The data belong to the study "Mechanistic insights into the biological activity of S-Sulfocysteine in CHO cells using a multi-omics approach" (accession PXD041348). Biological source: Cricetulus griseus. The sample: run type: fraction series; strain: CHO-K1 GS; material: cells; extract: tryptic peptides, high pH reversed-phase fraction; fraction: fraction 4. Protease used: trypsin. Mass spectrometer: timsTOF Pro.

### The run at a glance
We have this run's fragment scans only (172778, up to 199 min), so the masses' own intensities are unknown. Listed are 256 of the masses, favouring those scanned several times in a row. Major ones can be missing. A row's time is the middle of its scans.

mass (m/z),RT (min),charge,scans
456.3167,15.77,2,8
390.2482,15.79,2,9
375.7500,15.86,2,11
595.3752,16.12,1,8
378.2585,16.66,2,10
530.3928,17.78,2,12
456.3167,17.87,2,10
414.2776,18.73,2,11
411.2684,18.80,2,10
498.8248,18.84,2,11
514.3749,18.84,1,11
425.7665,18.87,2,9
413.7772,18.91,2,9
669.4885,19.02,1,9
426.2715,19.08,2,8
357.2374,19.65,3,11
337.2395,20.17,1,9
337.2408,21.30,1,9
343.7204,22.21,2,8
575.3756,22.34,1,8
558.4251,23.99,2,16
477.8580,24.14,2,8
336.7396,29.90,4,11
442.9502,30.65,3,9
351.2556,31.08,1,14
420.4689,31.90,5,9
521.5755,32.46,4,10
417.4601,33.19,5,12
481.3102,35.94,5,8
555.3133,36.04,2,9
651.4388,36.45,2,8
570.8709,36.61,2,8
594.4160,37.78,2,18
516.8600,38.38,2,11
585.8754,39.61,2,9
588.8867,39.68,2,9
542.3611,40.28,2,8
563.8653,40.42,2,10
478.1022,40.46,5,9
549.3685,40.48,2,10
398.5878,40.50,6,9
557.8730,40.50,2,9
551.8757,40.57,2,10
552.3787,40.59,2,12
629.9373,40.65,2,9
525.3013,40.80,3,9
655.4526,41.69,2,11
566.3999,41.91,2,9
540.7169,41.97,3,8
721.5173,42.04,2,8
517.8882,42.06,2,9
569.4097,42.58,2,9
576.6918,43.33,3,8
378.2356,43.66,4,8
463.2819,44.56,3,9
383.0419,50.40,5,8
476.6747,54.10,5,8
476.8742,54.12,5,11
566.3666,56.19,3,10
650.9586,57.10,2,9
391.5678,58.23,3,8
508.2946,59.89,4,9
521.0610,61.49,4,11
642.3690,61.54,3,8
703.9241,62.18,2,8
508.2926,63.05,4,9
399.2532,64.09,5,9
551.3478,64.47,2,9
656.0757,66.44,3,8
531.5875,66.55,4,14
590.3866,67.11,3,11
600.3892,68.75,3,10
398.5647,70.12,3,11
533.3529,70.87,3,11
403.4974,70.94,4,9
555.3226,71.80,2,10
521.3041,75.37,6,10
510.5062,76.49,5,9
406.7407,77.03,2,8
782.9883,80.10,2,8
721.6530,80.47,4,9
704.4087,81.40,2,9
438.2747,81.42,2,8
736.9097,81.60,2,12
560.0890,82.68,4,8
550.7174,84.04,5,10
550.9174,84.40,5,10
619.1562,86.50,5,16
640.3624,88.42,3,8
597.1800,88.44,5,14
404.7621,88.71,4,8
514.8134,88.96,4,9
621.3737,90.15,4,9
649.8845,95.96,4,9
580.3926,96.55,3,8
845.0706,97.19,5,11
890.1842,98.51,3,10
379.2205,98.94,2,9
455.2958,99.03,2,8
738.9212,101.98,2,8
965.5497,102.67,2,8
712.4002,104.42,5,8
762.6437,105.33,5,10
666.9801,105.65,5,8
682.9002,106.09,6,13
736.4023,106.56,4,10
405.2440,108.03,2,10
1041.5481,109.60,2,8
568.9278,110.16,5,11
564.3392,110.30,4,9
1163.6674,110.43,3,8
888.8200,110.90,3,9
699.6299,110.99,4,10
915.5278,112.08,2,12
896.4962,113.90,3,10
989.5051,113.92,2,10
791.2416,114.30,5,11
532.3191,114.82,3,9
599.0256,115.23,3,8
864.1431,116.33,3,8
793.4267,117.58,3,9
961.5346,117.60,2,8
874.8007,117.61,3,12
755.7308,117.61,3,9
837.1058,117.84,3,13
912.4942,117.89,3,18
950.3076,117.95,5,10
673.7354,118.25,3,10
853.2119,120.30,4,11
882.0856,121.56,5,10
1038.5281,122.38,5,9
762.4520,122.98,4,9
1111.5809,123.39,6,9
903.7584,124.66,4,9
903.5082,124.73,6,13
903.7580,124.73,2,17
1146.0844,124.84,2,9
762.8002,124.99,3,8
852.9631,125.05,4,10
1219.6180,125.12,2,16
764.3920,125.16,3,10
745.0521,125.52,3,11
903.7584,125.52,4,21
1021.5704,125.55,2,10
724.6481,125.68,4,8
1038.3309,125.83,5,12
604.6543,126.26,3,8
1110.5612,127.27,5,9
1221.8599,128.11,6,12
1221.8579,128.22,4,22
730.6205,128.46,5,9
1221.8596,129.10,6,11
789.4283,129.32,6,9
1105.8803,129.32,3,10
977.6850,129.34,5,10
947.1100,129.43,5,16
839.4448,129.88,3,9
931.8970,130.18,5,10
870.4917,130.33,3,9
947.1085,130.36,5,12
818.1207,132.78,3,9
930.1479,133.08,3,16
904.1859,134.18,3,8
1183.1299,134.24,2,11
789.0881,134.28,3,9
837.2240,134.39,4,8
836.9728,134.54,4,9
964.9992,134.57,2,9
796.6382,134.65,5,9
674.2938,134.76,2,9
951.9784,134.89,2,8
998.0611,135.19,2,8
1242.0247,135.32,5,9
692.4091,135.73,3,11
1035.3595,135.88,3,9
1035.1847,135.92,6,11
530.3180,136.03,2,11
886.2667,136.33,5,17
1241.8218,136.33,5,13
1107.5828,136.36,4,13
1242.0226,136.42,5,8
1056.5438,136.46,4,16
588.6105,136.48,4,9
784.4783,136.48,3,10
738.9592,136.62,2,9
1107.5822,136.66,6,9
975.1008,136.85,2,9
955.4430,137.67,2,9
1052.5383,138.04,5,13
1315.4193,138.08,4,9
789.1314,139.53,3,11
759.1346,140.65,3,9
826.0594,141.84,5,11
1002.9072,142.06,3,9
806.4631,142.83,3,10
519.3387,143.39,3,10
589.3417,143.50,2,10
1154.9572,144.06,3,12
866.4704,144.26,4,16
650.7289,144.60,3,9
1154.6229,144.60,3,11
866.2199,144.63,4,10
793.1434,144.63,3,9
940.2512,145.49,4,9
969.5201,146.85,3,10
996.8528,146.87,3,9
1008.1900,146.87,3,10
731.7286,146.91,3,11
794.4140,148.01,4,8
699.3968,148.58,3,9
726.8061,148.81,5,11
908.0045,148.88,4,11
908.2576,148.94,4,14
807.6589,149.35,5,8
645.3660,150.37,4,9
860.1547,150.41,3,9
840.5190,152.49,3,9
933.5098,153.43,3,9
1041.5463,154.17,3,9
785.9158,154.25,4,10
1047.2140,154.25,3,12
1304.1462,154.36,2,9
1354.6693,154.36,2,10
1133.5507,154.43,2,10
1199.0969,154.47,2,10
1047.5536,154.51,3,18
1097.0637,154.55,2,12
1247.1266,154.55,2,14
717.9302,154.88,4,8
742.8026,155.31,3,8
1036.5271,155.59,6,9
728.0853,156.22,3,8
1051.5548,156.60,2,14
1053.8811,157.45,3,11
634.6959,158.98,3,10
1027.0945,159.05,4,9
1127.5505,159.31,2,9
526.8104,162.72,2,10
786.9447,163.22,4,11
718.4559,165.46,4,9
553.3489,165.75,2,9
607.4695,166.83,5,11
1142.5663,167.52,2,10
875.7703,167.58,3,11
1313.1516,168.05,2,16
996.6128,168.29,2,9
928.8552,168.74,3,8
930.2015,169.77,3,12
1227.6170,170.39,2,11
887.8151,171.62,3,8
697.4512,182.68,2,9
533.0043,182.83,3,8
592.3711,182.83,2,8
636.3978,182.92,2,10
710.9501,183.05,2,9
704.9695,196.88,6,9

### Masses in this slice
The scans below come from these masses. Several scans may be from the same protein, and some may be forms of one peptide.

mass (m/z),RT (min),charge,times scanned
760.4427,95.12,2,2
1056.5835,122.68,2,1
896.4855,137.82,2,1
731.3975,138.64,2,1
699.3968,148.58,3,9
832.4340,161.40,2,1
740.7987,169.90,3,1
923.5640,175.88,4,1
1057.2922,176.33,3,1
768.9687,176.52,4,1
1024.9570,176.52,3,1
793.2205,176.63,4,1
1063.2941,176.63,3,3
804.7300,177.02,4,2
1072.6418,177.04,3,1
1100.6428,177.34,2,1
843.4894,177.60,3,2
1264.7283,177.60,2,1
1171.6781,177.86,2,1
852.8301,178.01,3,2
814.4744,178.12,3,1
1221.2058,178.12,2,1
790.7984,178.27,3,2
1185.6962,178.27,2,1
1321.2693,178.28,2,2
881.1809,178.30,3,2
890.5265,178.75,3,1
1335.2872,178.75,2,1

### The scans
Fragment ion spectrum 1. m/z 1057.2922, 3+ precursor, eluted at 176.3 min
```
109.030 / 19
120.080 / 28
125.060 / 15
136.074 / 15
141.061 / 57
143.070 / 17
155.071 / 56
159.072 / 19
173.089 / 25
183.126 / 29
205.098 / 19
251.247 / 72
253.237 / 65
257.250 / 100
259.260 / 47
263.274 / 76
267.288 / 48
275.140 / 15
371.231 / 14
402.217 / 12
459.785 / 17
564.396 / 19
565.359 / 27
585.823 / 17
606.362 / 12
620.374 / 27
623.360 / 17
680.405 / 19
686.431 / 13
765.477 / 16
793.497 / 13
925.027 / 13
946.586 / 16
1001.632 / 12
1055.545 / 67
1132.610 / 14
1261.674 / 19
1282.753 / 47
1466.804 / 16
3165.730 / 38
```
Interpreted peaks:
- 120.080: imm F
- 565.359: y(2)
- 765.477: y(4)
Best candidate: [+304.2071]-QPTVAGASK[+304.2071]TRPDFRALVTNK[+304.2071] - 25%; or [+304.2071]-D[-18.0106]QAVENILLSPLVVASSLGLVSLGGK[+304.2071] - 15%; or [+304.2071]-DQAVE[-18.0106]NILLSPLVVASSLGLVSLGGK[+304.2071] - 10%

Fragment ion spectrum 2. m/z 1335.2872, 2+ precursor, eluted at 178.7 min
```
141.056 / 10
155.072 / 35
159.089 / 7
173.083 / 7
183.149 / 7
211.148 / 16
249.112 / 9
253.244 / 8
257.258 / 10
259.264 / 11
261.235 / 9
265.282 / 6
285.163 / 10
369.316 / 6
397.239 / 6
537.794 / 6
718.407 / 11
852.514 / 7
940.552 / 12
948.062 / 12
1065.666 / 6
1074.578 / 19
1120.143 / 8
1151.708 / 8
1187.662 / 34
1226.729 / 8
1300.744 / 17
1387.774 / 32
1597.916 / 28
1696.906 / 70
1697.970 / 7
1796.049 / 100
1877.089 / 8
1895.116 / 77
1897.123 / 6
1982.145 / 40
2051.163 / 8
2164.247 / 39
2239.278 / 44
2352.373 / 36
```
Interpreted peaks:
- 718.407: b(4)
- 1074.578: b(7)
- 1187.662: b(8)
- 1300.744: b(9)
- 1387.774: b(10)
- 1597.916: b(12)
- 1796.049: b(14)
- 1895.116: b(15)
- 1982.145: b(16)
- 2051.163: b(17)-H2O
- 2164.247: b(18)-H2O
- 2239.278: b(19)
- 2352.373: b(20)
Best candidate: [+304.2071]-DQAVENILLSPLVVVSSLGLVSL - 99%
Source protein: a variant or close relative of Serpin H1 (I79_021710, G3IDD4)

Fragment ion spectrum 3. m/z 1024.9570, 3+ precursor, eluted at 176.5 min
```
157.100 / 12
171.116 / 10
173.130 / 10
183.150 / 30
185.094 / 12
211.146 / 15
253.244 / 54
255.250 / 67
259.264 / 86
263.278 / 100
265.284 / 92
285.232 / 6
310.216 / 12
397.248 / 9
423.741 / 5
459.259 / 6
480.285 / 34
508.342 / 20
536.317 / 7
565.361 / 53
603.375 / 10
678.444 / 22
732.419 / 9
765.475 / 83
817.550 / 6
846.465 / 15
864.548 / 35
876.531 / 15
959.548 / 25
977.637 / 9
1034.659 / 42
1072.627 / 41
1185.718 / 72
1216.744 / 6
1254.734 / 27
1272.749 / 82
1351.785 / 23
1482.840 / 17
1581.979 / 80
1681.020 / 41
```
Interpreted peaks:
- 183.150: internal PL-CO
- 185.094: internal SP
- 211.146: internal PL
- 397.248: internal SPLV
- 508.342: y(2)
- 565.361: y(3)
- 603.375: b(3)
- 678.444: y(4)
- 732.419: b(4)
- 765.475: y(5)
- 846.465: b(5)
- 864.548: y(6)
- 959.548: b(6)
- 977.637: y(7)
- 1034.659: y(8)
- 1072.627: b(7)
- 1185.718: b(8)
- 1216.744: y(10)-H2O
- 1254.734: b(9)-H2O
- 1272.749: b(9)
- 1351.785: b(10)-H2O
- 1581.979: b(12)
- 1681.020: b(13)
Best candidate: [+304.2071]-QAVENILLSPLVVASSLGLVSLGGK[+304.2071] - 99%
Source protein: Serpin H1 (I79_021710, G3IDD4)

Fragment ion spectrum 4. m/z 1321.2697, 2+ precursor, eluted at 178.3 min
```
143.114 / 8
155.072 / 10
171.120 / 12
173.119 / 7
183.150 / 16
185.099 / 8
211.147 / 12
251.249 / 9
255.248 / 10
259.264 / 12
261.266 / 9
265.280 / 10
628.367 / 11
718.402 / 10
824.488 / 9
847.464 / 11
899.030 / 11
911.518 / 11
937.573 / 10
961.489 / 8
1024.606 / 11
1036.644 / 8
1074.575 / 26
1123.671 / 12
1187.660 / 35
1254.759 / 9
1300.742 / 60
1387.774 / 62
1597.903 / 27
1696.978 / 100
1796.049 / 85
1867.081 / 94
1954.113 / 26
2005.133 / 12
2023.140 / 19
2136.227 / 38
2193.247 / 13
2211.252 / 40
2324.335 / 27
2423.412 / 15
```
Interpreted peaks:
- 718.402: b(4)
- 961.489: b(6)
- 1074.575: b(7)
- 1187.660: b(8)
- 1254.759: y(13)
- 1300.742: b(9)
- 1387.774: b(10)
- 1597.903: b(12)
- 1696.978: b(13)
- 1796.049: b(14)
- 1867.081: b(15)
- 1954.113: b(16)
- 2023.140: b(17)-H2O
- 2136.227: b(18)-H2O
- 2193.247: b(19)-H2O
- 2211.252: b(19)
- 2324.335: b(20)
- 2423.412: b(21)
Best candidate: [+304.2071]-DQAVENILLSPLVVASSLGLVSL - 99%
Source protein: Serpin H1 (I79_021710, G3IDD4)

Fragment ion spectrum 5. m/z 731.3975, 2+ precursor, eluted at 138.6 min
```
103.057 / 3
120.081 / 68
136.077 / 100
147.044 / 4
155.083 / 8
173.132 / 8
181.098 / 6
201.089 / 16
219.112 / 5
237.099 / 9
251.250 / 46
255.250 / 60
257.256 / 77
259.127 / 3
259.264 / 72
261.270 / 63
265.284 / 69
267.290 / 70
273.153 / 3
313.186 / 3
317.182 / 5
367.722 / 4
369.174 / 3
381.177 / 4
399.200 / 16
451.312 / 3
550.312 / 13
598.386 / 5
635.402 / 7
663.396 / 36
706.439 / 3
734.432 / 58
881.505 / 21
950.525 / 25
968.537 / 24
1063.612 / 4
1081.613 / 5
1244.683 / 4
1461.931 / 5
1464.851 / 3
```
Interpreted peaks:
- 120.081: imm F
- 136.077: imm Y
- 201.089: y(2)-NH3
- 219.112: internal AF
- 381.177: y(3)
- 550.312: b(3)
- 635.402: a(4)
- 663.396: b(4)
- 706.439: a(5)
- 734.432: b(5)
- 881.505: b(6)
- 950.525: b(7)-H2O
- 968.537: b(7)
- 1063.612: b(8)-H2O
- 1081.613: b(8)
- 1244.683: b(9)
Best candidate: [+304.2071]-STGLAFSLYQA - 99%
Source protein: Serpin H1 (I79_021710, G3IDD4)

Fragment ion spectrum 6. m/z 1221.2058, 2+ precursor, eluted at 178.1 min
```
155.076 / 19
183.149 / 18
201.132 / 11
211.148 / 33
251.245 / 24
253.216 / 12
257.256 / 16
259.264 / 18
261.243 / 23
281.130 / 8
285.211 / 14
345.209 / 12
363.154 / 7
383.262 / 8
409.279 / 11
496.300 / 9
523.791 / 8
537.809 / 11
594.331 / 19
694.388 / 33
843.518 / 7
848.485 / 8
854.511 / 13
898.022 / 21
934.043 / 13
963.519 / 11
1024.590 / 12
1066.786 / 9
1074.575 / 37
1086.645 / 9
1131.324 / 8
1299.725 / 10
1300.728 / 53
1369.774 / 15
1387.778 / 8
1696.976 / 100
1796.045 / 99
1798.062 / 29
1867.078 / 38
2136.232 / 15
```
Compared with scan 4, this peptide measures about 200.13 Da lighter. The peaks in common include that scan's b(7), b(9), b(10), b(13), b(14) and b(15).
Interpreted peaks:
- 383.262: y(4)-H2O
- 409.279: internal PLVV
- 1074.575: b(7)
- 1300.728: b(9)
- 1369.774: b(10)-H2O
- 1387.778: b(10)
- 1696.976: b(13)
- 1796.045: b(14)
- 1867.078: b(15)
- 2136.232: b(18)-H2O
Best candidate: [+304.2071]-DQAVENILLSPLVVASSLGLV - 75%
Source protein: Serpin H1 (I79_021710, G3IDD4), if the peptide is right

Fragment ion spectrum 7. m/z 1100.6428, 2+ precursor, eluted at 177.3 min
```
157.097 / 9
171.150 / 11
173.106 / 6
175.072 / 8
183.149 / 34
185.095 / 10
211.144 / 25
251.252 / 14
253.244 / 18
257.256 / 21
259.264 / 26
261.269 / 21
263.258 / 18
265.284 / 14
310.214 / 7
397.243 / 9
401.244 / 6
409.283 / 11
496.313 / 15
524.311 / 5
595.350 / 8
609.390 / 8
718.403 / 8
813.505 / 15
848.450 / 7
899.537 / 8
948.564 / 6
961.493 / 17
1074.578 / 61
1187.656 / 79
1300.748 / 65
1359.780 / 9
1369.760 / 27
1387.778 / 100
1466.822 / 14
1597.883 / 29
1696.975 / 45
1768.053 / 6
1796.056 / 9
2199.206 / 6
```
Compared with scan 2, this peptide measures about 469.29 Da lighter. The peaks in common include scan 2's b(4), b(7), b(8), b(9), b(10), b(12) and b(14).
Interpreted peaks:
- 175.072: internal SS
- 183.149: internal PL-CO
- 211.144: internal PL
- 310.214: internal PLV
- 397.243: internal SPLV
- 409.283: internal PLVV
- 718.403: b(4)
- 813.505: y(8)
- 961.493: b(6)
- 1074.578: b(7)
- 1187.656: b(8)
- 1300.748: b(9)
- 1359.780: a(10)
- 1369.760: b(10)-H2O
- 1387.778: b(10)
- 1466.822: b(11)-H2O
- 1597.883: b(12)
- 1696.975: b(13)
- 1768.053: a(14)
- 1796.056: b(14)
Best candidate: [+304.2071]-DQAVENILLSPLVVVSSL - 99%
Source protein: a variant or close relative of Serpin H1 (I79_021710, G3IDD4)

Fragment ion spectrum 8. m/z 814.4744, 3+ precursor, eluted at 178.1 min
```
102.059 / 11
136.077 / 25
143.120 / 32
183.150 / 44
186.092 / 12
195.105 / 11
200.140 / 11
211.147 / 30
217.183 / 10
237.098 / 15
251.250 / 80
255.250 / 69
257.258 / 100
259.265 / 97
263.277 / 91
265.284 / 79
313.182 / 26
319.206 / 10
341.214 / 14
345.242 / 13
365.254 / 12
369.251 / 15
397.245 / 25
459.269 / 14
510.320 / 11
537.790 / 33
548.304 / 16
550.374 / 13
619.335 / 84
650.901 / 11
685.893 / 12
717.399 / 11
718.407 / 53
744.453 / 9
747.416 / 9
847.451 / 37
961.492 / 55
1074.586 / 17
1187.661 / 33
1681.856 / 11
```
Compared with scan 4, this peptide measures about 200.12 Da lighter. Shared peaks include that scan's b(4), b(6), b(7) and b(8).
Interpreted peaks:
- 397.245: internal SPLV
- 548.304: b(2)
- 619.335: b(3)
- 718.407: b(4)
- 847.451: b(5)
- 961.492: b(6)
- 1074.586: b(7)
- 1187.661: b(8)
Best candidate: [+304.2071]-DQAVENILLSPLVVASSLGLV - 90%
Source protein: Serpin H1 (I79_021710, G3IDD4)

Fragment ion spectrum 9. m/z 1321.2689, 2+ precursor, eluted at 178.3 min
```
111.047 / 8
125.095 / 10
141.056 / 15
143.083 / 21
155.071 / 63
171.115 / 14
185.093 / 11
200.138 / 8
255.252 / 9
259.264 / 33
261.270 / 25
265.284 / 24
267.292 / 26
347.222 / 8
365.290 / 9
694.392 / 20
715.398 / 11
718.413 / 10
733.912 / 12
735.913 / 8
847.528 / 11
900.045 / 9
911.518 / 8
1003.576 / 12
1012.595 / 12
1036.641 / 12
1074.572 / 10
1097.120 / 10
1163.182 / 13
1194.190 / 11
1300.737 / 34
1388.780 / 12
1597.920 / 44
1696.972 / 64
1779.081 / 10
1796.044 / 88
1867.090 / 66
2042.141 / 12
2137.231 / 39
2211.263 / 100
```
Interpreted peaks:
- 185.093: internal SP
- 718.413: b(4)
- 1074.572: b(7)
- 1300.737: b(9)
- 1597.920: b(12)
- 1696.972: b(13)
- 1796.044: b(14)
- 1867.090: b(15)
- 2137.231: b(18)-NH3
- 2211.263: b(19)
Best candidate: [+304.2071]-DQAVENILLSPLVVASSLGLVSL - 35%
Source protein: Serpin H1 (I79_021710, G3IDD4), if the peptide is right

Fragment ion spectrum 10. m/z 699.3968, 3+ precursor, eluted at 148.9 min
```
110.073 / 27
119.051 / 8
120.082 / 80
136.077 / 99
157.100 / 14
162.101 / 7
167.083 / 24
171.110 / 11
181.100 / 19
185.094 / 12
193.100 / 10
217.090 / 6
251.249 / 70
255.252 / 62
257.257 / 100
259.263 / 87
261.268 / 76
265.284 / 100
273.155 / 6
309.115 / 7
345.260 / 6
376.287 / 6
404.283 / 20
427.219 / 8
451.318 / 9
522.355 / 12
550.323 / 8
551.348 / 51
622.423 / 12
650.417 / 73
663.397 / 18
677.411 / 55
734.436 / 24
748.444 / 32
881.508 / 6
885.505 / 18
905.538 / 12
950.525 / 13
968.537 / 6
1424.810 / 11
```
Relative to scan 5, the neutral mass is about 634.39 Da heavier. Recurring here: that scan's b(3), b(4), b(5), b(6) and b(7).
Interpreted peaks:
- 120.082: imm F
- 136.077: imm Y
- 451.318: y(1)
- 522.355: y(2)
- 550.323: b(3)
- 663.397: b(4)
- 734.436: b(5)
- 881.508: b(6)
- 950.525: b(7)-H2O
- 968.537: b(7)
Best candidate: [+304.2071]-STGLAFSLYQAMAK[+304.2071] - 99%
Source protein: Serpin H1 (I79_021710, G3IDD4)
Probably co-isolated: [+304.2071]-VFVPTGYSAFPSEILHAPEK[+304.2071] [z=4] - b(2) 551.348, b(3) 650.417, y(3) 677.411, y(5) 885.505, b(6) 905.538, y(10) 1424.810

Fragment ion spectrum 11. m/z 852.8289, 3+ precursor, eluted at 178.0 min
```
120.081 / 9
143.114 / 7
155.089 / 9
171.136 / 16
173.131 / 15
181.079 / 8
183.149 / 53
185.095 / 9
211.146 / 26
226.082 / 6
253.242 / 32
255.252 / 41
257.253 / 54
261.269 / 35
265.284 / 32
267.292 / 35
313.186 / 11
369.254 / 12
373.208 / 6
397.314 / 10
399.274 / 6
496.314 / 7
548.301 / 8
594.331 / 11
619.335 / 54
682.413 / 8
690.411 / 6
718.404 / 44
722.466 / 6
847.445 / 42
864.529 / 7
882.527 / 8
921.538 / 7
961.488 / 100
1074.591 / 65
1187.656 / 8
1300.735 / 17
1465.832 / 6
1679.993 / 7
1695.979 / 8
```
Compared with scan 2, the neutral mass is about 113.09 Da lighter. The peaks in common include scan 2's b(4), b(8) and b(9). Shifted by that mass: scan 2's b(7) to 961.488 (b(6) here).
Interpreted peaks:
- 373.208: internal VVSS
- 548.301: b(2)
- 619.335: b(3)
- 690.411: a(4)
- 718.404: b(4)
- 847.445: b(5)
- 961.488: b(6)
- 1187.656: b(8)
- 1300.735: b(9)
Best candidate: [+304.2071]-DQAVENILLSPLVVVSSLGLVS - 90%
Source protein: a variant or close relative of Serpin H1 (I79_021710, G3IDD4)

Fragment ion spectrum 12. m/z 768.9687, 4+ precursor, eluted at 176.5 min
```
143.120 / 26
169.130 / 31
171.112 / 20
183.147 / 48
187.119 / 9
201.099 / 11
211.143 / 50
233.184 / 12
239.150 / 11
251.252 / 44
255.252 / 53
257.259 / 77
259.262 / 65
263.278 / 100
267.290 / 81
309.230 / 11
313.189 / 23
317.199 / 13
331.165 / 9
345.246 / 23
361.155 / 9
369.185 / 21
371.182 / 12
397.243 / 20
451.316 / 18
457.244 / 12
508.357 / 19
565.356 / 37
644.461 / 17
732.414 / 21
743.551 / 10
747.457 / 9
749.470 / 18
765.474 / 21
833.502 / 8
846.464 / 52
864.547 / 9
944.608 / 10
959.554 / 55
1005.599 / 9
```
The same neutral mass as scan 3, at another charge and at about the same time. Shared peaks include that scan's b(4), b(5), b(6), y(3), y(5) and y(6).
Interpreted peaks:
- 397.243: internal SPLV
- 451.316: y(1)
- 565.356: y(3)
- 732.414: b(4)
- 747.457: y(5)-H2O
- 765.474: y(5)
- 846.464: b(5)
- 864.547: y(6)
- 959.554: b(6)
Best candidate: [+304.2071]-QAVENILLSPLVVASSLGLVSLGGK[+304.2071] - 90%
Source protein: Serpin H1 (I79_021710, G3IDD4)

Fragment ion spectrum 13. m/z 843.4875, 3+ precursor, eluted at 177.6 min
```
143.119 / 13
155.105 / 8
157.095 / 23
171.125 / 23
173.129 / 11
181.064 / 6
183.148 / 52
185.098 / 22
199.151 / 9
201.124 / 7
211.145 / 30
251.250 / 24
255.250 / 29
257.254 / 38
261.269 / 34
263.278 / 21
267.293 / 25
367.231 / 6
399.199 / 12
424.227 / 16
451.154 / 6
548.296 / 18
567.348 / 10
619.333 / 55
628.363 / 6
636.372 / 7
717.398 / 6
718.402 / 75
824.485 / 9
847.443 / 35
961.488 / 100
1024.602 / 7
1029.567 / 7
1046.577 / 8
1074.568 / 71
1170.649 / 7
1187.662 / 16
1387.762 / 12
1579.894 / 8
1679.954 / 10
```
Against scan 8, this peptide measures about 87.04 Da heavier. Shared peaks include scan 8's b(2), b(3), b(4), b(5), b(6), b(7) and b(8).
Interpreted peaks:
- 173.129: internal LS-CO
- 183.148: internal PL-CO
- 201.124: internal LS
- 211.145: internal PL
- 548.296: b(2)
- 567.348: internal PLVVAS
- 619.333: b(3)
- 718.402: b(4)
- 847.443: b(5)
- 961.488: b(6)
- 1046.577: a(7)
- 1074.568: b(7)
- 1187.662: b(8)
- 1387.762: b(10)
- 1579.894: b(12)-H2O
- 1679.954: b(13)-NH3
Best candidate: [+304.2071]-DQAVENILLSPLVVASSLGLVS - 90%
Source protein: Serpin H1 (I79_021710, G3IDD4)

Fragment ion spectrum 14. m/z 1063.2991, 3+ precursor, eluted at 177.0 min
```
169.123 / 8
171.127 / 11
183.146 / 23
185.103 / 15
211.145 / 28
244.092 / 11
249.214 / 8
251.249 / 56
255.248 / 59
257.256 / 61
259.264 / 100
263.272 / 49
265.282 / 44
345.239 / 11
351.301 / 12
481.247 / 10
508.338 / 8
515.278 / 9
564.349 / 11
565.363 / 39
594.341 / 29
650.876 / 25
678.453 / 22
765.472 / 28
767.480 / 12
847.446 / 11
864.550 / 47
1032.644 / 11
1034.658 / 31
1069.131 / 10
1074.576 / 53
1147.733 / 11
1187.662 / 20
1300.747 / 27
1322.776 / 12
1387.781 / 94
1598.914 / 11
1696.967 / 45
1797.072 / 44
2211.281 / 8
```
Relative to scan 3, the neutral mass is about 115.03 Da heavier. Recurring here: scan 3's y(2), y(3), y(4), y(5), y(6) and y(8). Shifted by that mass: scan 3's b(4) to 847.446 (b(5) here), b(6) to 1074.576 (b(7) here), b(7) to 1187.662 (b(8) here), b(8) to 1300.747 (b(9) here), b(9) to 1387.781 (b(10) here).
Interpreted peaks:
- 508.338: y(2)
- 565.363: y(3)
- 678.453: y(4)
- 765.472: y(5)
- 847.446: b(5)
- 864.550: y(6)
- 1034.658: y(8)
- 1074.576: b(7)
- 1147.733: y(9)
- 1187.662: b(8)
- 1300.747: b(9)
- 1387.781: b(10)
- 1696.967: b(13)
- 2211.281: b(19)
Best candidate: [+304.2071]-DQAVENILLSPLVVASSLGLVSLGGK[+304.2071] - 99%
Source protein: Serpin H1 (I79_021710, G3IDD4)

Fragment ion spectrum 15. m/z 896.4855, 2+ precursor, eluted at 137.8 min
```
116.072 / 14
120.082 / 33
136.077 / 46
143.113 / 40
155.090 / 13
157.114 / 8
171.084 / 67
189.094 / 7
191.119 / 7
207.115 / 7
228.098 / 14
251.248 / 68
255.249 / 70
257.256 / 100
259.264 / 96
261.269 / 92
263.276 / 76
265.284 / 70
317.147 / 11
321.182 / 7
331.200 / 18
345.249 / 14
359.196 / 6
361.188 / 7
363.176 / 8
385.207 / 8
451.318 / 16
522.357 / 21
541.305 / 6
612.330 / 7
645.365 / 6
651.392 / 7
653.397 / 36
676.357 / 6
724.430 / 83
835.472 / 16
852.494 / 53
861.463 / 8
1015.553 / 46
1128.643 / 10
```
Interpreted peaks:
- 120.082: imm F
- 136.077: imm Y
- 228.098: b(3)-H2O
- 331.200: a(4)
- 359.196: b(4)
- 451.318: y(1)
- 522.357: y(2)
- 653.397: y(3)
- 724.430: y(4)
- 835.472: y(5)-NH3
- 852.494: y(5)
- 1015.553: y(6)
- 1128.643: y(7)
Best candidate: STGLAFSLYQAMAK[+304.2071] - 99%
Source protein: Serpin H1 (I79_021710, G3IDD4)

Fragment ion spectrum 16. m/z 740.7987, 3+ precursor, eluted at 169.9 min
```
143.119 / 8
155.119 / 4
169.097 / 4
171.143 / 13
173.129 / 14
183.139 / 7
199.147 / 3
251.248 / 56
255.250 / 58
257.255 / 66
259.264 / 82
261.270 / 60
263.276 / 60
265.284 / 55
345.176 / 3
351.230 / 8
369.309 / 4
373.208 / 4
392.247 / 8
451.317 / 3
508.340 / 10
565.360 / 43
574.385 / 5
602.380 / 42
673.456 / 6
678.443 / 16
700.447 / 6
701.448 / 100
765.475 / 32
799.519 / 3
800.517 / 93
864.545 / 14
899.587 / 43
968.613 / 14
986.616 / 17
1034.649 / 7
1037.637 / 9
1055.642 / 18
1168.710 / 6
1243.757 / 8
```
Interpreted peaks:
- 345.176: internal SSLG
- 373.208: internal VVSS
- 392.247: b(1)
- 451.317: y(1)
- 508.340: y(2)
- 565.360: y(3)
- 574.385: a(3)
- 602.380: b(3)
- 673.456: a(4)
- 678.443: y(4)
- 701.448: b(4)
- 765.475: y(5)
- 800.517: b(5)
- 864.545: y(6)
- 899.587: b(6)
- 968.613: b(7)-H2O
- 986.616: b(7)
- 1034.649: y(8)
- 1055.642: b(8)-H2O
- 1243.757: b(10)
Best candidate: [+304.2071]-SPLVVVSSLGLVSLGGK[+304.2071] - 99%
Source protein: a variant or close relative of Serpin H1 (I79_021710, G3IDD4)

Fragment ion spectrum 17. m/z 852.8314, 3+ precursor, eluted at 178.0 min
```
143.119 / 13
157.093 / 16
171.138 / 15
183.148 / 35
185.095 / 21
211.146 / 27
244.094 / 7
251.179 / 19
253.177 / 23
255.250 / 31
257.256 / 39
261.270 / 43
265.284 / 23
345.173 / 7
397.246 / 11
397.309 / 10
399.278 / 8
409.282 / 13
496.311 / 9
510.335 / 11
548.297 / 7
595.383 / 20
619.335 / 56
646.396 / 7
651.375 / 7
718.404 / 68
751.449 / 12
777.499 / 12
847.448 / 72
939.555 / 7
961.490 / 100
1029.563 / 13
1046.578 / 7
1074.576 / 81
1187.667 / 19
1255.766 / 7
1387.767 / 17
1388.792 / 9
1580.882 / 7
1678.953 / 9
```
The same precursor as scan 11 and at about the same time. Recurring here: that scan's b(2), b(3), b(4), b(5), b(6) and b(8).
Interpreted peaks:
- 183.148: internal PL-CO
- 211.146: internal PL
- 244.094: internal EN
- 397.246: internal SPLV
- 409.282: internal PLVV
- 548.297: b(2)
- 595.383: internal PLVVVS
- 619.335: b(3)
- 718.404: b(4)
- 847.448: b(5)
- 961.490: b(6)
- 1046.578: a(7)
- 1074.576: b(7)
- 1187.667: b(8)
- 1387.767: b(10)
- 1580.882: b(12)-NH3
- 1678.953: b(13)-H2O
Best candidate: [+304.2071]-DQAVENILLSPLVVVSSLGLVS - 90%
Source protein: a variant or close relative of Serpin H1 (I79_021710, G3IDD4)

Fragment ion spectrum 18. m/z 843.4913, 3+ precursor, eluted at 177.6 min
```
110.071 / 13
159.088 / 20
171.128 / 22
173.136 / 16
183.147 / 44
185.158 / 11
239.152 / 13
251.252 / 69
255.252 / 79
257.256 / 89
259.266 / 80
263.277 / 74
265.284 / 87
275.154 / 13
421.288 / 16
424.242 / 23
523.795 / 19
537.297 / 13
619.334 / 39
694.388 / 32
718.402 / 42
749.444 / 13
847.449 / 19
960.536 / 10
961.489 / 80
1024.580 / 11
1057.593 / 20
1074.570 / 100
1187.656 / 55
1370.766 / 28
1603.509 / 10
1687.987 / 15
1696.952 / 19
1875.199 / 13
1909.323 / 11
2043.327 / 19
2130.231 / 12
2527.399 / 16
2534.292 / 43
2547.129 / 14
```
Same precursor as scan 13 and at about the same time. Recurring here: that scan's b(3), b(4), b(5), b(6), b(7) and b(8).
Interpreted peaks:
- 619.334: b(3)
- 718.402: b(4)
- 847.449: b(5)
- 961.489: b(6)
- 1074.570: b(7)
- 1187.656: b(8)
- 1696.952: b(13)
Best candidate: [+304.2071]-DQAVENILLSPLVVASSLGLVS - 90%
Source protein: Serpin H1 (I79_021710, G3IDD4)

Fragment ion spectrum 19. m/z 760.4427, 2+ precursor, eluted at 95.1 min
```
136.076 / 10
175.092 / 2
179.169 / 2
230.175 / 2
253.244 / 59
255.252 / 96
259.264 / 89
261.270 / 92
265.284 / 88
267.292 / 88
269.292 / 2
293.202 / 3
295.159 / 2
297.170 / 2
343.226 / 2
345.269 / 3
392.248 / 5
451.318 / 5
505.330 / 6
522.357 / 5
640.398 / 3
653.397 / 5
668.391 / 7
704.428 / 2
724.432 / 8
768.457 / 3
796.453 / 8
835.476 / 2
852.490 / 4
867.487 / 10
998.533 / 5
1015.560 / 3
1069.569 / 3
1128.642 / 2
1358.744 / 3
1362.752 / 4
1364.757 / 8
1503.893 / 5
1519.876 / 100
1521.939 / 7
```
Against scan 15, the neutral mass is about 272.09 Da lighter. The peaks in common include scan 15's y(1), y(2), y(3), y(4), y(5), y(6) and y(7).
Interpreted peaks:
- 136.076: imm Y
- 392.248: b(1)
- 451.318: y(1)
- 505.330: b(2)
- 522.357: y(2)
- 640.398: a(3)
- 653.397: y(3)
- 668.391: b(3)
- 724.432: y(4)
- 768.457: a(4)
- 796.453: b(4)
- 835.476: y(5)-NH3
- 852.490: y(5)
- 867.487: b(5)
- 998.533: b(6)
- 1015.560: y(6)
- 1069.569: b(7)
- 1128.642: y(7)
- 1519.876: p
Best candidate: [+304.2071]-SLYQAMAK[+304.2071] - 90%
Source protein: Serpin H1 (I79_021710, G3IDD4)

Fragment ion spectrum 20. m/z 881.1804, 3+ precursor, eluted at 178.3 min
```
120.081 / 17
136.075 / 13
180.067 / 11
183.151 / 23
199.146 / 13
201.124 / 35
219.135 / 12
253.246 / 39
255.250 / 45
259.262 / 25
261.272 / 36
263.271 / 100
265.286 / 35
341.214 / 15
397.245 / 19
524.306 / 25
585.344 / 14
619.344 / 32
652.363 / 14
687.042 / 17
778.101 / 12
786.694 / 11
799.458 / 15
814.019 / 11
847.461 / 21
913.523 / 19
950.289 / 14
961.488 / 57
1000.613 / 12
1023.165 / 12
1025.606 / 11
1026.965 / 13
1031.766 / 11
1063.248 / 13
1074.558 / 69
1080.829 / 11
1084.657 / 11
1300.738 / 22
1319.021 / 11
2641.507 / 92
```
The same neutral mass as scan 4, in a different charge state and at about the same time. Recurring here: that scan's b(6), b(7) and b(9).
Interpreted peaks:
- 201.124: y(2)-H2O
- 219.135: y(2)
- 397.245: internal SPLV
- 619.344: b(3)
- 847.461: b(5)
- 961.488: b(6)
- 1074.558: b(7)
- 1300.738: b(9)
Best candidate: [+304.2071]-DQAVENILLSPLVVASSLGLVSL - 90%
Source protein: Serpin H1 (I79_021710, G3IDD4)

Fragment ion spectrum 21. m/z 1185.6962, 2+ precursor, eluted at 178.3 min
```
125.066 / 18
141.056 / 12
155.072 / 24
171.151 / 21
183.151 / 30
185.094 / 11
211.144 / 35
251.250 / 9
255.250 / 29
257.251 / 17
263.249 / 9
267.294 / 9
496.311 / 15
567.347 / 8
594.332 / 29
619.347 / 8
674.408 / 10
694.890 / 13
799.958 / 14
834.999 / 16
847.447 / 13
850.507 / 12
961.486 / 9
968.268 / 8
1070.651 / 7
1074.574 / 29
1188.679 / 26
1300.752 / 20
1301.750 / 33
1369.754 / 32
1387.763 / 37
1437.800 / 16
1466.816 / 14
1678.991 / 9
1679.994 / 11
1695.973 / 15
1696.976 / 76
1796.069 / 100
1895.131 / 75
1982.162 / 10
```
Compared with scan 7, this peptide measures about 170.11 Da heavier. The peaks in common include scan 7's b(6), b(7), b(9), b(10), b(13) and b(14).
Interpreted peaks:
- 183.151: internal PL-CO
- 185.094: internal SP
- 211.144: internal PL
- 619.347: b(3)
- 674.408: y(7)
- 847.447: b(5)
- 961.486: b(6)
- 1070.651: y(11)
- 1074.574: b(7)
- 1300.752: b(9)
- 1369.754: b(10)-H2O
- 1387.763: b(10)
- 1466.816: b(11)-H2O
- 1678.991: b(13)-H2O
- 1679.994: b(13)-H2O M+1
- 1696.976: b(13)
- 1796.069: b(14)
- 1895.131: b(15)
- 1982.162: b(16)
Best candidate: [+304.2071]-DQAVENILLSPLVVVSSLGL - 99%
Source protein: a variant or close relative of Serpin H1 (I79_021710, G3IDD4)

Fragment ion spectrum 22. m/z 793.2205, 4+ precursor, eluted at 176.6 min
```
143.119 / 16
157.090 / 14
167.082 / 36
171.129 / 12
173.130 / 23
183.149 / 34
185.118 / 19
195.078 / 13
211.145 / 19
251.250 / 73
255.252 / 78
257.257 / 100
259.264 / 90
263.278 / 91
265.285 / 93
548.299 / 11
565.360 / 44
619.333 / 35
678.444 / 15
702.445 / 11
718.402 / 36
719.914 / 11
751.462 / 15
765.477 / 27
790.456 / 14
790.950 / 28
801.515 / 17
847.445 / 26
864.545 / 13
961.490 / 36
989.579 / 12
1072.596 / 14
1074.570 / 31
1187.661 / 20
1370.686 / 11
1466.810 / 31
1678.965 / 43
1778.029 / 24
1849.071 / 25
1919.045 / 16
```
Against scan 14, the neutral mass is about 18.02 Da lighter. The peaks in common include that scan's b(5), b(7), b(8), y(3), y(4), y(5) and y(6). Shifted by that mass: that scan's b(13) to 1678.965.
Interpreted peaks:
- 548.299: b(2)
- 565.360: y(3)
- 619.333: b(3)
- 678.444: y(4)
- 718.402: b(4)
- 765.477: y(5)
- 847.445: b(5)
- 864.545: y(6)
- 961.490: b(6)
- 1074.570: b(7)
- 1187.661: b(8)
- 1466.810: b(11)
- 1678.965: b(13)
- 1778.029: b(14)
- 1849.071: b(15)
Best candidate: [+304.2071]-DQAVENILLS[-18.0106]PLVVASSLGLVSLGGK[+304.2071] - 80%
Source protein: Serpin H1 (I79_021710, G3IDD4), if the peptide is right

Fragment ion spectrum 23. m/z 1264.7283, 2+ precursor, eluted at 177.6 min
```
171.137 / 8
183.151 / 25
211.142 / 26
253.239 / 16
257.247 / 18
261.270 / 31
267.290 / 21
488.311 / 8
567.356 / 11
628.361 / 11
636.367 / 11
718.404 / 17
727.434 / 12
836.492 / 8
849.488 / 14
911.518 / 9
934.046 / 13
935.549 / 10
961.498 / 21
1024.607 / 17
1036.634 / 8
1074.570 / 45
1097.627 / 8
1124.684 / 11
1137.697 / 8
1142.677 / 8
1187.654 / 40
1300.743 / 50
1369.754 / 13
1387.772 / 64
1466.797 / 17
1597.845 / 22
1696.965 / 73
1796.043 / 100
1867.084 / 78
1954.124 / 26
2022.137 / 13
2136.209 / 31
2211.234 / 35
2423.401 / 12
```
The same neutral mass as scan 13, in a different charge state and at about the same time. Shared peaks include scan 13's b(4), b(6), b(7), b(8) and b(10).
Interpreted peaks:
- 211.142: internal PL
- 488.311: y(5)
- 718.404: b(4)
- 961.498: b(6)
- 1074.570: b(7)
- 1187.654: b(8)
- 1300.743: b(9)
- 1369.754: b(10)-H2O
- 1387.772: b(10)
- 1466.797: b(11)-H2O
- 1696.965: b(13)
- 1796.043: b(14)
- 1867.084: b(15)
- 1954.124: b(16)
- 2136.209: b(18)-H2O
- 2211.234: b(19)
- 2423.401: b(21)
Best candidate: [+304.2071]-DQAVENILLSPLVVASSLGLVS - 99%
Source protein: Serpin H1 (I79_021710, G3IDD4)

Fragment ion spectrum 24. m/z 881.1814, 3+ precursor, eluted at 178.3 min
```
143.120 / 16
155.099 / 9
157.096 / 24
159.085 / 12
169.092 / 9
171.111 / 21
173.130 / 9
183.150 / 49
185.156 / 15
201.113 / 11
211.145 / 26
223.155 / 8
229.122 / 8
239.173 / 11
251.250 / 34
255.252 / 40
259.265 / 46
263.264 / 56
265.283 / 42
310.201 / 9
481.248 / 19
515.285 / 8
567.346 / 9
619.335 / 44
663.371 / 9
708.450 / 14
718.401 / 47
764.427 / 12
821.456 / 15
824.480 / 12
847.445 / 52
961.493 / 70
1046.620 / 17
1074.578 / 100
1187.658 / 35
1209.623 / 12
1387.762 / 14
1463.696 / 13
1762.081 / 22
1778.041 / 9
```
Same neutral mass as scan 4, in a different charge state and at about the same time. Shared peaks include scan 4's b(4), b(6), b(7), b(8) and b(10).
Interpreted peaks:
- 567.346: internal PLVVAS
- 619.335: b(3)
- 718.401: b(4)
- 847.445: b(5)
- 961.493: b(6)
- 1074.578: b(7)
- 1187.658: b(8)
- 1387.762: b(10)
- 1778.041: b(14)-H2O
Best candidate: [+304.2071]-DQAVENILLSPLVVASSLGLVSL - 90%
Source protein: Serpin H1 (I79_021710, G3IDD4)

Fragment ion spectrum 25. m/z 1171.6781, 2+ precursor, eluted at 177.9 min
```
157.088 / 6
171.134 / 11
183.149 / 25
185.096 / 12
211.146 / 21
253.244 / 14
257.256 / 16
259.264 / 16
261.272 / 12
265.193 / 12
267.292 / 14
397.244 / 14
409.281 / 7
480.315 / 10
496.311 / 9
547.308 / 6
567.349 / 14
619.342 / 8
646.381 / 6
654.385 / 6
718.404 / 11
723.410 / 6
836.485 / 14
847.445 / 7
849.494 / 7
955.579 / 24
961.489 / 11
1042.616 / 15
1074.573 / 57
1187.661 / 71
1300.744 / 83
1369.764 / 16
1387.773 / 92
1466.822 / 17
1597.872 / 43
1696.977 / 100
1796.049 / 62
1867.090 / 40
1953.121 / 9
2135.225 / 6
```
Compared with scan 8, this peptide measures about 99.06 Da lighter. The peaks in common include scan 8's b(3), b(4), b(5), b(6), b(7) and b(8).
Interpreted peaks:
- 183.149: internal PL-CO
- 211.146: internal PL
- 397.244: internal SPLV
- 409.281: internal PLVV
- 480.315: internal PLVVA
- 547.308: y(6)
- 567.349: internal PLVVAS
- 619.342: b(3)
- 646.381: y(7)
- 718.404: b(4)
- 847.445: b(5)
- 955.579: y(10)
- 961.489: b(6)
- 1042.616: y(11)
- 1074.573: b(7)
- 1187.661: b(8)
- 1300.744: b(9)
- 1369.764: b(10)-H2O
- 1387.773: b(10)
- 1466.822: b(11)-H2O
- 1696.977: b(13)
- 1796.049: b(14)
- 1867.090: b(15)
Best candidate: [+304.2071]-DQAVENILLSPLVVASSLGL - 99%
Source protein: Serpin H1 (I79_021710, G3IDD4)

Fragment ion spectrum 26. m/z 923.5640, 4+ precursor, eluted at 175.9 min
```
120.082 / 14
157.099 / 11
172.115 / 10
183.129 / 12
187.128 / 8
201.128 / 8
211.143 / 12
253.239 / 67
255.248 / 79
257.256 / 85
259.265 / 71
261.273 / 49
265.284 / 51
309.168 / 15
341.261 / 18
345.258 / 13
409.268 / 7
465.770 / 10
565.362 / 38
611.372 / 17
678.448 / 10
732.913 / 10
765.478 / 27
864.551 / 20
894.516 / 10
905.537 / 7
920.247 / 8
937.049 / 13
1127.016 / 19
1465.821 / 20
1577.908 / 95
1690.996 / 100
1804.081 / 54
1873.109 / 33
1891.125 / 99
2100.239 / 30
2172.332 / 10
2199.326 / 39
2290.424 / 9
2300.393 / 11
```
Relative to scan 14, the neutral mass is about 503.35 Da heavier. Shared peaks include that scan's y(3), y(4), y(5) and y(6). Moved by the same mass: scan 14's b(7) to 1577.908 (b(9) here), b(8) to 1690.996 (b(10) here), b(9) to 1804.081 (b(11) here), b(10) to 1891.125 (b(12) here).
Interpreted peaks:
- 211.143: internal PL
- 565.362: y(3)
- 611.372: b(6)++
- 678.448: y(4)
- 732.913: b(8)++
- 765.478: y(5)
- 864.551: y(6)
- 937.049: b(12)-H2O++
- 1577.908: b(9)
- 1690.996: b(10)
- 1804.081: b(11)
- 1873.109: b(12)-H2O
- 1891.125: b(12)
Best candidate: [+304.2071]-AK[+304.2071]DQAVENILLSPLVVASSLGLVSLGGK[+304.2071] - 90%
Source protein: Serpin H1 (I79_021710, G3IDD4)

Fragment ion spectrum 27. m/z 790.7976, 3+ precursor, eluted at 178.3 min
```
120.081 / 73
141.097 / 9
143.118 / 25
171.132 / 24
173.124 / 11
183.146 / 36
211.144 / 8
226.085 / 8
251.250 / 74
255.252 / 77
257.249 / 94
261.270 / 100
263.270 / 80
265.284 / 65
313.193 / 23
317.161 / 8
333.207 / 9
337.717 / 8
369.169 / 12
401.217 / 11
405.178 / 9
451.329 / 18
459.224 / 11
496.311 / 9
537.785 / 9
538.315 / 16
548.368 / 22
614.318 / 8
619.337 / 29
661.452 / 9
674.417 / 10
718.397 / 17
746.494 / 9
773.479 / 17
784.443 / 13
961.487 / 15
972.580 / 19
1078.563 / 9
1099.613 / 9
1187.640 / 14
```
Same neutral mass as scan 21, in a different charge state and at about the same time. Recurring here: scan 21's b(3), b(6) and y(7).
Interpreted peaks:
- 619.337: b(3)
- 674.417: y(7)
- 718.397: b(4)
- 773.479: y(8)
- 961.487: b(6)
- 1187.640: b(8)
Best candidate: [+304.2071]-DQAVENILLSPLVVVSSLGL - 80%
Source protein: a variant or close relative of Serpin H1 (I79_021710, G3IDD4), if the peptide is right

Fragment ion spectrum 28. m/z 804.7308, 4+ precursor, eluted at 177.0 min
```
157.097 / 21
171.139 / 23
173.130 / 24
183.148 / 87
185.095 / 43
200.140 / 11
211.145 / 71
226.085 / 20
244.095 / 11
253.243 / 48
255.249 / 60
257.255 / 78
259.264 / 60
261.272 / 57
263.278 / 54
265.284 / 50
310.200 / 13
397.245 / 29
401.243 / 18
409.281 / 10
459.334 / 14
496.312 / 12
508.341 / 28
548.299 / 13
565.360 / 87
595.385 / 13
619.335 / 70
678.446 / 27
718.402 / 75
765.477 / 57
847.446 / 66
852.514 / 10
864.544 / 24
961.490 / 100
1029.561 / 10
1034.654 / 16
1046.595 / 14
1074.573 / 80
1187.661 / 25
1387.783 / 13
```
Compared with scan 2, this peptide measures about 546.33 Da heavier. Shared peaks include scan 2's b(4), b(7), b(8) and b(10).
Interpreted peaks:
- 183.148: internal PL-CO
- 211.145: internal PL
- 397.245: internal SPLV
- 409.281: internal PLVV
- 508.341: y(2)
- 548.299: b(2)
- 565.360: y(3)
- 619.335: b(3)
- 678.446: y(4)
- 718.402: b(4)
- 765.477: y(5)
- 847.446: b(5)
- 864.544: y(6)
- 961.490: b(6)
- 1034.654: y(8)
- 1074.573: b(7)
- 1187.661: b(8)
- 1387.783: b(10)
Best candidate: [+304.2071]-DQAVENILLSPLVVVSSLGLVSLGGK[+304.2071] - 99%
Source protein: a variant or close relative of Serpin H1 (I79_021710, G3IDD4)

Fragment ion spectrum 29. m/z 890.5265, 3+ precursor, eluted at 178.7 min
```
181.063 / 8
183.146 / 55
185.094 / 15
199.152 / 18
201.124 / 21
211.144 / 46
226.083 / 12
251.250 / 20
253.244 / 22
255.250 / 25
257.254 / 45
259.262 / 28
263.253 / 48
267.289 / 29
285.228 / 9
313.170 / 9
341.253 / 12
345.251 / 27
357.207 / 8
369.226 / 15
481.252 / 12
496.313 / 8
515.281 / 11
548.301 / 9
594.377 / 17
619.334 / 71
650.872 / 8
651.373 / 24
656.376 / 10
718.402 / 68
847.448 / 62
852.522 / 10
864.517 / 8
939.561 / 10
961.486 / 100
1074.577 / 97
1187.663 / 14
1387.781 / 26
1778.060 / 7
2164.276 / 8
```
Same neutral mass as scan 2, at another charge and at about the same time. The peaks in common include scan 2's b(4), b(7), b(8) and b(10).
Interpreted peaks:
- 185.094: internal SP
- 201.124: y(2)-H2O
- 211.144: internal PL
- 548.301: b(2)
- 619.334: b(3)
- 718.402: b(4)
- 847.448: b(5)
- 961.486: b(6)
- 1074.577: b(7)
- 1187.663: b(8)
- 1387.781: b(10)
- 1778.060: b(14)-H2O
- 2164.276: b(18)-H2O
Best candidate: [+304.2071]-DQAVENILLSPLVVVSSLGLVSL - 90%
Source protein: a variant or close relative of Serpin H1 (I79_021710, G3IDD4)

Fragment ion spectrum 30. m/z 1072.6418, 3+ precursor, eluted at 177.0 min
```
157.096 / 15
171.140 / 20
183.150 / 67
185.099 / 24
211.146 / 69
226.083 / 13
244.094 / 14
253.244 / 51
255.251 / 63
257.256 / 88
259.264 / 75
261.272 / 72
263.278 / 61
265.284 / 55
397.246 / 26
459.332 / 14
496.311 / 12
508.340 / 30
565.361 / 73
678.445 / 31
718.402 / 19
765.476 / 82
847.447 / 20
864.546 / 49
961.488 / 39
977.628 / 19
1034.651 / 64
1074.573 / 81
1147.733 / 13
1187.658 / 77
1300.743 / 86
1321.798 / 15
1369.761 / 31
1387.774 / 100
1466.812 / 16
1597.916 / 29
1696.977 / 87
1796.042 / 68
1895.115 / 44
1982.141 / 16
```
The same neutral mass as scan 28, at another charge and at about the same time. The peaks in common include that scan's b(8), b(10), y(2), y(3), y(4), y(5), y(6) and y(8).
Interpreted peaks:
- 226.083: internal EN-H2O
- 244.094: internal EN
- 397.246: internal SPLV
- 508.340: y(2)
- 565.361: y(3)
- 678.445: y(4)
- 718.402: b(4)
- 765.476: y(5)
- 847.447: b(5)
- 864.546: y(6)
- 961.488: b(6)
- 977.628: y(7)
- 1034.651: y(8)
- 1074.573: b(7)
- 1147.733: y(9)
- 1187.658: b(8)
- 1300.743: b(9)
- 1321.798: y(11)
- 1369.761: b(10)-H2O
- 1387.774: b(10)
- 1466.812: b(11)-H2O
- 1597.916: b(12)
- 1696.977: b(13)
- 1796.042: b(14)
- 1895.115: b(15)
- 1982.141: b(16)
Best candidate: [+304.2071]-DQAVENILLSPLVVVSSLGLVSLGGK[+304.2071] - 99%
Source protein: a variant or close relative of Serpin H1 (I79_021710, G3IDD4)

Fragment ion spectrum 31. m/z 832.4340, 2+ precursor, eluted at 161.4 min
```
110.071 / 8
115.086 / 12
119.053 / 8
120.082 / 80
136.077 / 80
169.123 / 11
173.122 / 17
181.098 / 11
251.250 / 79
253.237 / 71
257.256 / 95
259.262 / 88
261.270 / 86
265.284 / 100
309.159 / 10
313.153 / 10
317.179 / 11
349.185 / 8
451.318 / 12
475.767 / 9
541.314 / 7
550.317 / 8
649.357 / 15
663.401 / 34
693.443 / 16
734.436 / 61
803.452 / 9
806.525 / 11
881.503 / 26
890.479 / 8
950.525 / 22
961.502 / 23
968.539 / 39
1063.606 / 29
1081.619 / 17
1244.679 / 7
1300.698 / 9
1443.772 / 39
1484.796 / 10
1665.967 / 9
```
Compared with scan 5, the neutral mass is about 202.07 Da heavier. Recurring here: scan 5's b(3), b(4), b(5), b(6), b(7), b(8) and b(9).
Interpreted peaks:
- 120.082: imm F
- 136.077: imm Y
- 550.317: b(3)
- 663.401: b(4)
- 734.436: b(5)
- 881.503: b(6)
- 950.525: b(7)-H2O
- 968.539: b(7)
- 1063.606: b(8)-H2O
- 1081.619: b(8)
- 1244.679: b(9)
- 1443.772: b(11)
Best candidate: [+304.2071]-STGLAFSLYQAMA - 99%
Source protein: Serpin H1 (I79_021710, G3IDD4)

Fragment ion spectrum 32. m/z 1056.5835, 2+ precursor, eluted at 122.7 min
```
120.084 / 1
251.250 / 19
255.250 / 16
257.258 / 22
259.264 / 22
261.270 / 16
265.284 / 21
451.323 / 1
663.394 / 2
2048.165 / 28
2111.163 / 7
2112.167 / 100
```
Interpreted peaks:
- 451.323: y(1)
- 663.394: b(4)
- 2112.167: p
Best candidate: [+304.2071]-STGLAFSLYQAM[+15.9949]AK[+304.2071] - 60%
Source protein: Serpin H1 (I79_021710, G3IDD4), if the peptide is right

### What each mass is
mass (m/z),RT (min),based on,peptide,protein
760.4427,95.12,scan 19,[+304.2071]-SLYQAMAK[+304.2071],Serpin H1 (G3IDD4)
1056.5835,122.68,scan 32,[+304.2071]-STGLAFSLYQAM[+15.9949]AK[+304.2071] (uncertain),"Serpin H1 (G3IDD4), if the peptide is right"
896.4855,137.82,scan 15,STGLAFSLYQAMAK[+304.2071],Serpin H1 (G3IDD4)
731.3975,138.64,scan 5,[+304.2071]-STGLAFSLYQA,Serpin H1 (G3IDD4)
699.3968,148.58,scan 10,[+304.2071]-STGLAFSLYQAMAK[+304.2071],Serpin H1 (G3IDD4)
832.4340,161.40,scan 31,[+304.2071]-STGLAFSLYQAMA,Serpin H1 (G3IDD4)
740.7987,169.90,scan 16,[+304.2071]-SPLVVVSSLGLVSLGGK[+304.2071],a variant or close relative of Serpin H1 (G3IDD4)
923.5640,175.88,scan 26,[+304.2071]-AK[+304.2071]DQAVENILLSPLVVASSLGLVSLGGK[+304.2071],Serpin H1 (G3IDD4)
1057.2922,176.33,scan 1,[+304.2071]-QPTVAGASK[+304.2071]TRPDFRALVTNK[+304.2071] (only a guess),-
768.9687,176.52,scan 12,[+304.2071]-QAVENILLSPLVVASSLGLVSLGGK[+304.2071],Serpin H1 (G3IDD4)
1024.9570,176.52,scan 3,[+304.2071]-QAVENILLSPLVVASSLGLVSLGGK[+304.2071],Serpin H1 (G3IDD4)
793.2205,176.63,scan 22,[+304.2071]-DQAVENILLS[-18.0106]PLVVASSLGLVSLGGK[+304.2071] (uncertain),"Serpin H1 (G3IDD4), if the peptide is right"
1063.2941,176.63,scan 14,[+304.2071]-DQAVENILLSPLVVASSLGLVSLGGK[+304.2071],Serpin H1 (G3IDD4)
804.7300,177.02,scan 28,[+304.2071]-DQAVENILLSPLVVVSSLGLVSLGGK[+304.2071],a variant or close relative of Serpin H1 (G3IDD4)
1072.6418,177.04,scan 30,[+304.2071]-DQAVENILLSPLVVVSSLGLVSLGGK[+304.2071],a variant or close relative of Serpin H1 (G3IDD4)
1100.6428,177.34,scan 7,[+304.2071]-DQAVENILLSPLVVVSSL,a variant or close relative of Serpin H1 (G3IDD4)
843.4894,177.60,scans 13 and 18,[+304.2071]-DQAVENILLSPLVVASSLGLVS,Serpin H1 (G3IDD4)
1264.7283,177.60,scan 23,[+304.2071]-DQAVENILLSPLVVASSLGLVS,Serpin H1 (G3IDD4)
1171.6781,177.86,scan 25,[+304.2071]-DQAVENILLSPLVVASSLGL,Serpin H1 (G3IDD4)
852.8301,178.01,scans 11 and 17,[+304.2071]-DQAVENILLSPLVVVSSLGLVS,a variant or close relative of Serpin H1 (G3IDD4)
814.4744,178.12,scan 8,[+304.2071]-DQAVENILLSPLVVASSLGLV,Serpin H1 (G3IDD4)
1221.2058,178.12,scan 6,[+304.2071]-DQAVENILLSPLVVASSLGLV (uncertain),"Serpin H1 (G3IDD4), if the peptide is right"
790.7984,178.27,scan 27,[+304.2071]-DQAVENILLSPLVVVSSLGL (uncertain),"a variant or close relative of Serpin H1 (G3IDD4), if the peptide is right"
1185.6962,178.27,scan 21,[+304.2071]-DQAVENILLSPLVVVSSLGL,a variant or close relative of Serpin H1 (G3IDD4)
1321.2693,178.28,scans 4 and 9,[+304.2071]-DQAVENILLSPLVVASSLGLVSL,Serpin H1 (G3IDD4)
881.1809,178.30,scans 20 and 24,[+304.2071]-DQAVENILLSPLVVASSLGLVSL,Serpin H1 (G3IDD4)
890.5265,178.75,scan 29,[+304.2071]-DQAVENILLSPLVVVSSLGLVSL,a variant or close relative of Serpin H1 (G3IDD4)
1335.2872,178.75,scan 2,[+304.2071]-DQAVENILLSPLVVVSSLGLVSL,a variant or close relative of Serpin H1 (G3IDD4)

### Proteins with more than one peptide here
- Scans 2, 3, 4, 5, 7, 8, 10, 11, 12, 13, 14, 15, 16, 17, 18, 19, 20, 21, 23, 24, 25, 26, 28, 29, 30 and 31: 17 peptides of Serpin H1 (I79_021710, G3IDD4) or of its close relatives. Scans 6, 9, 22, 27 and 32 may belong here too.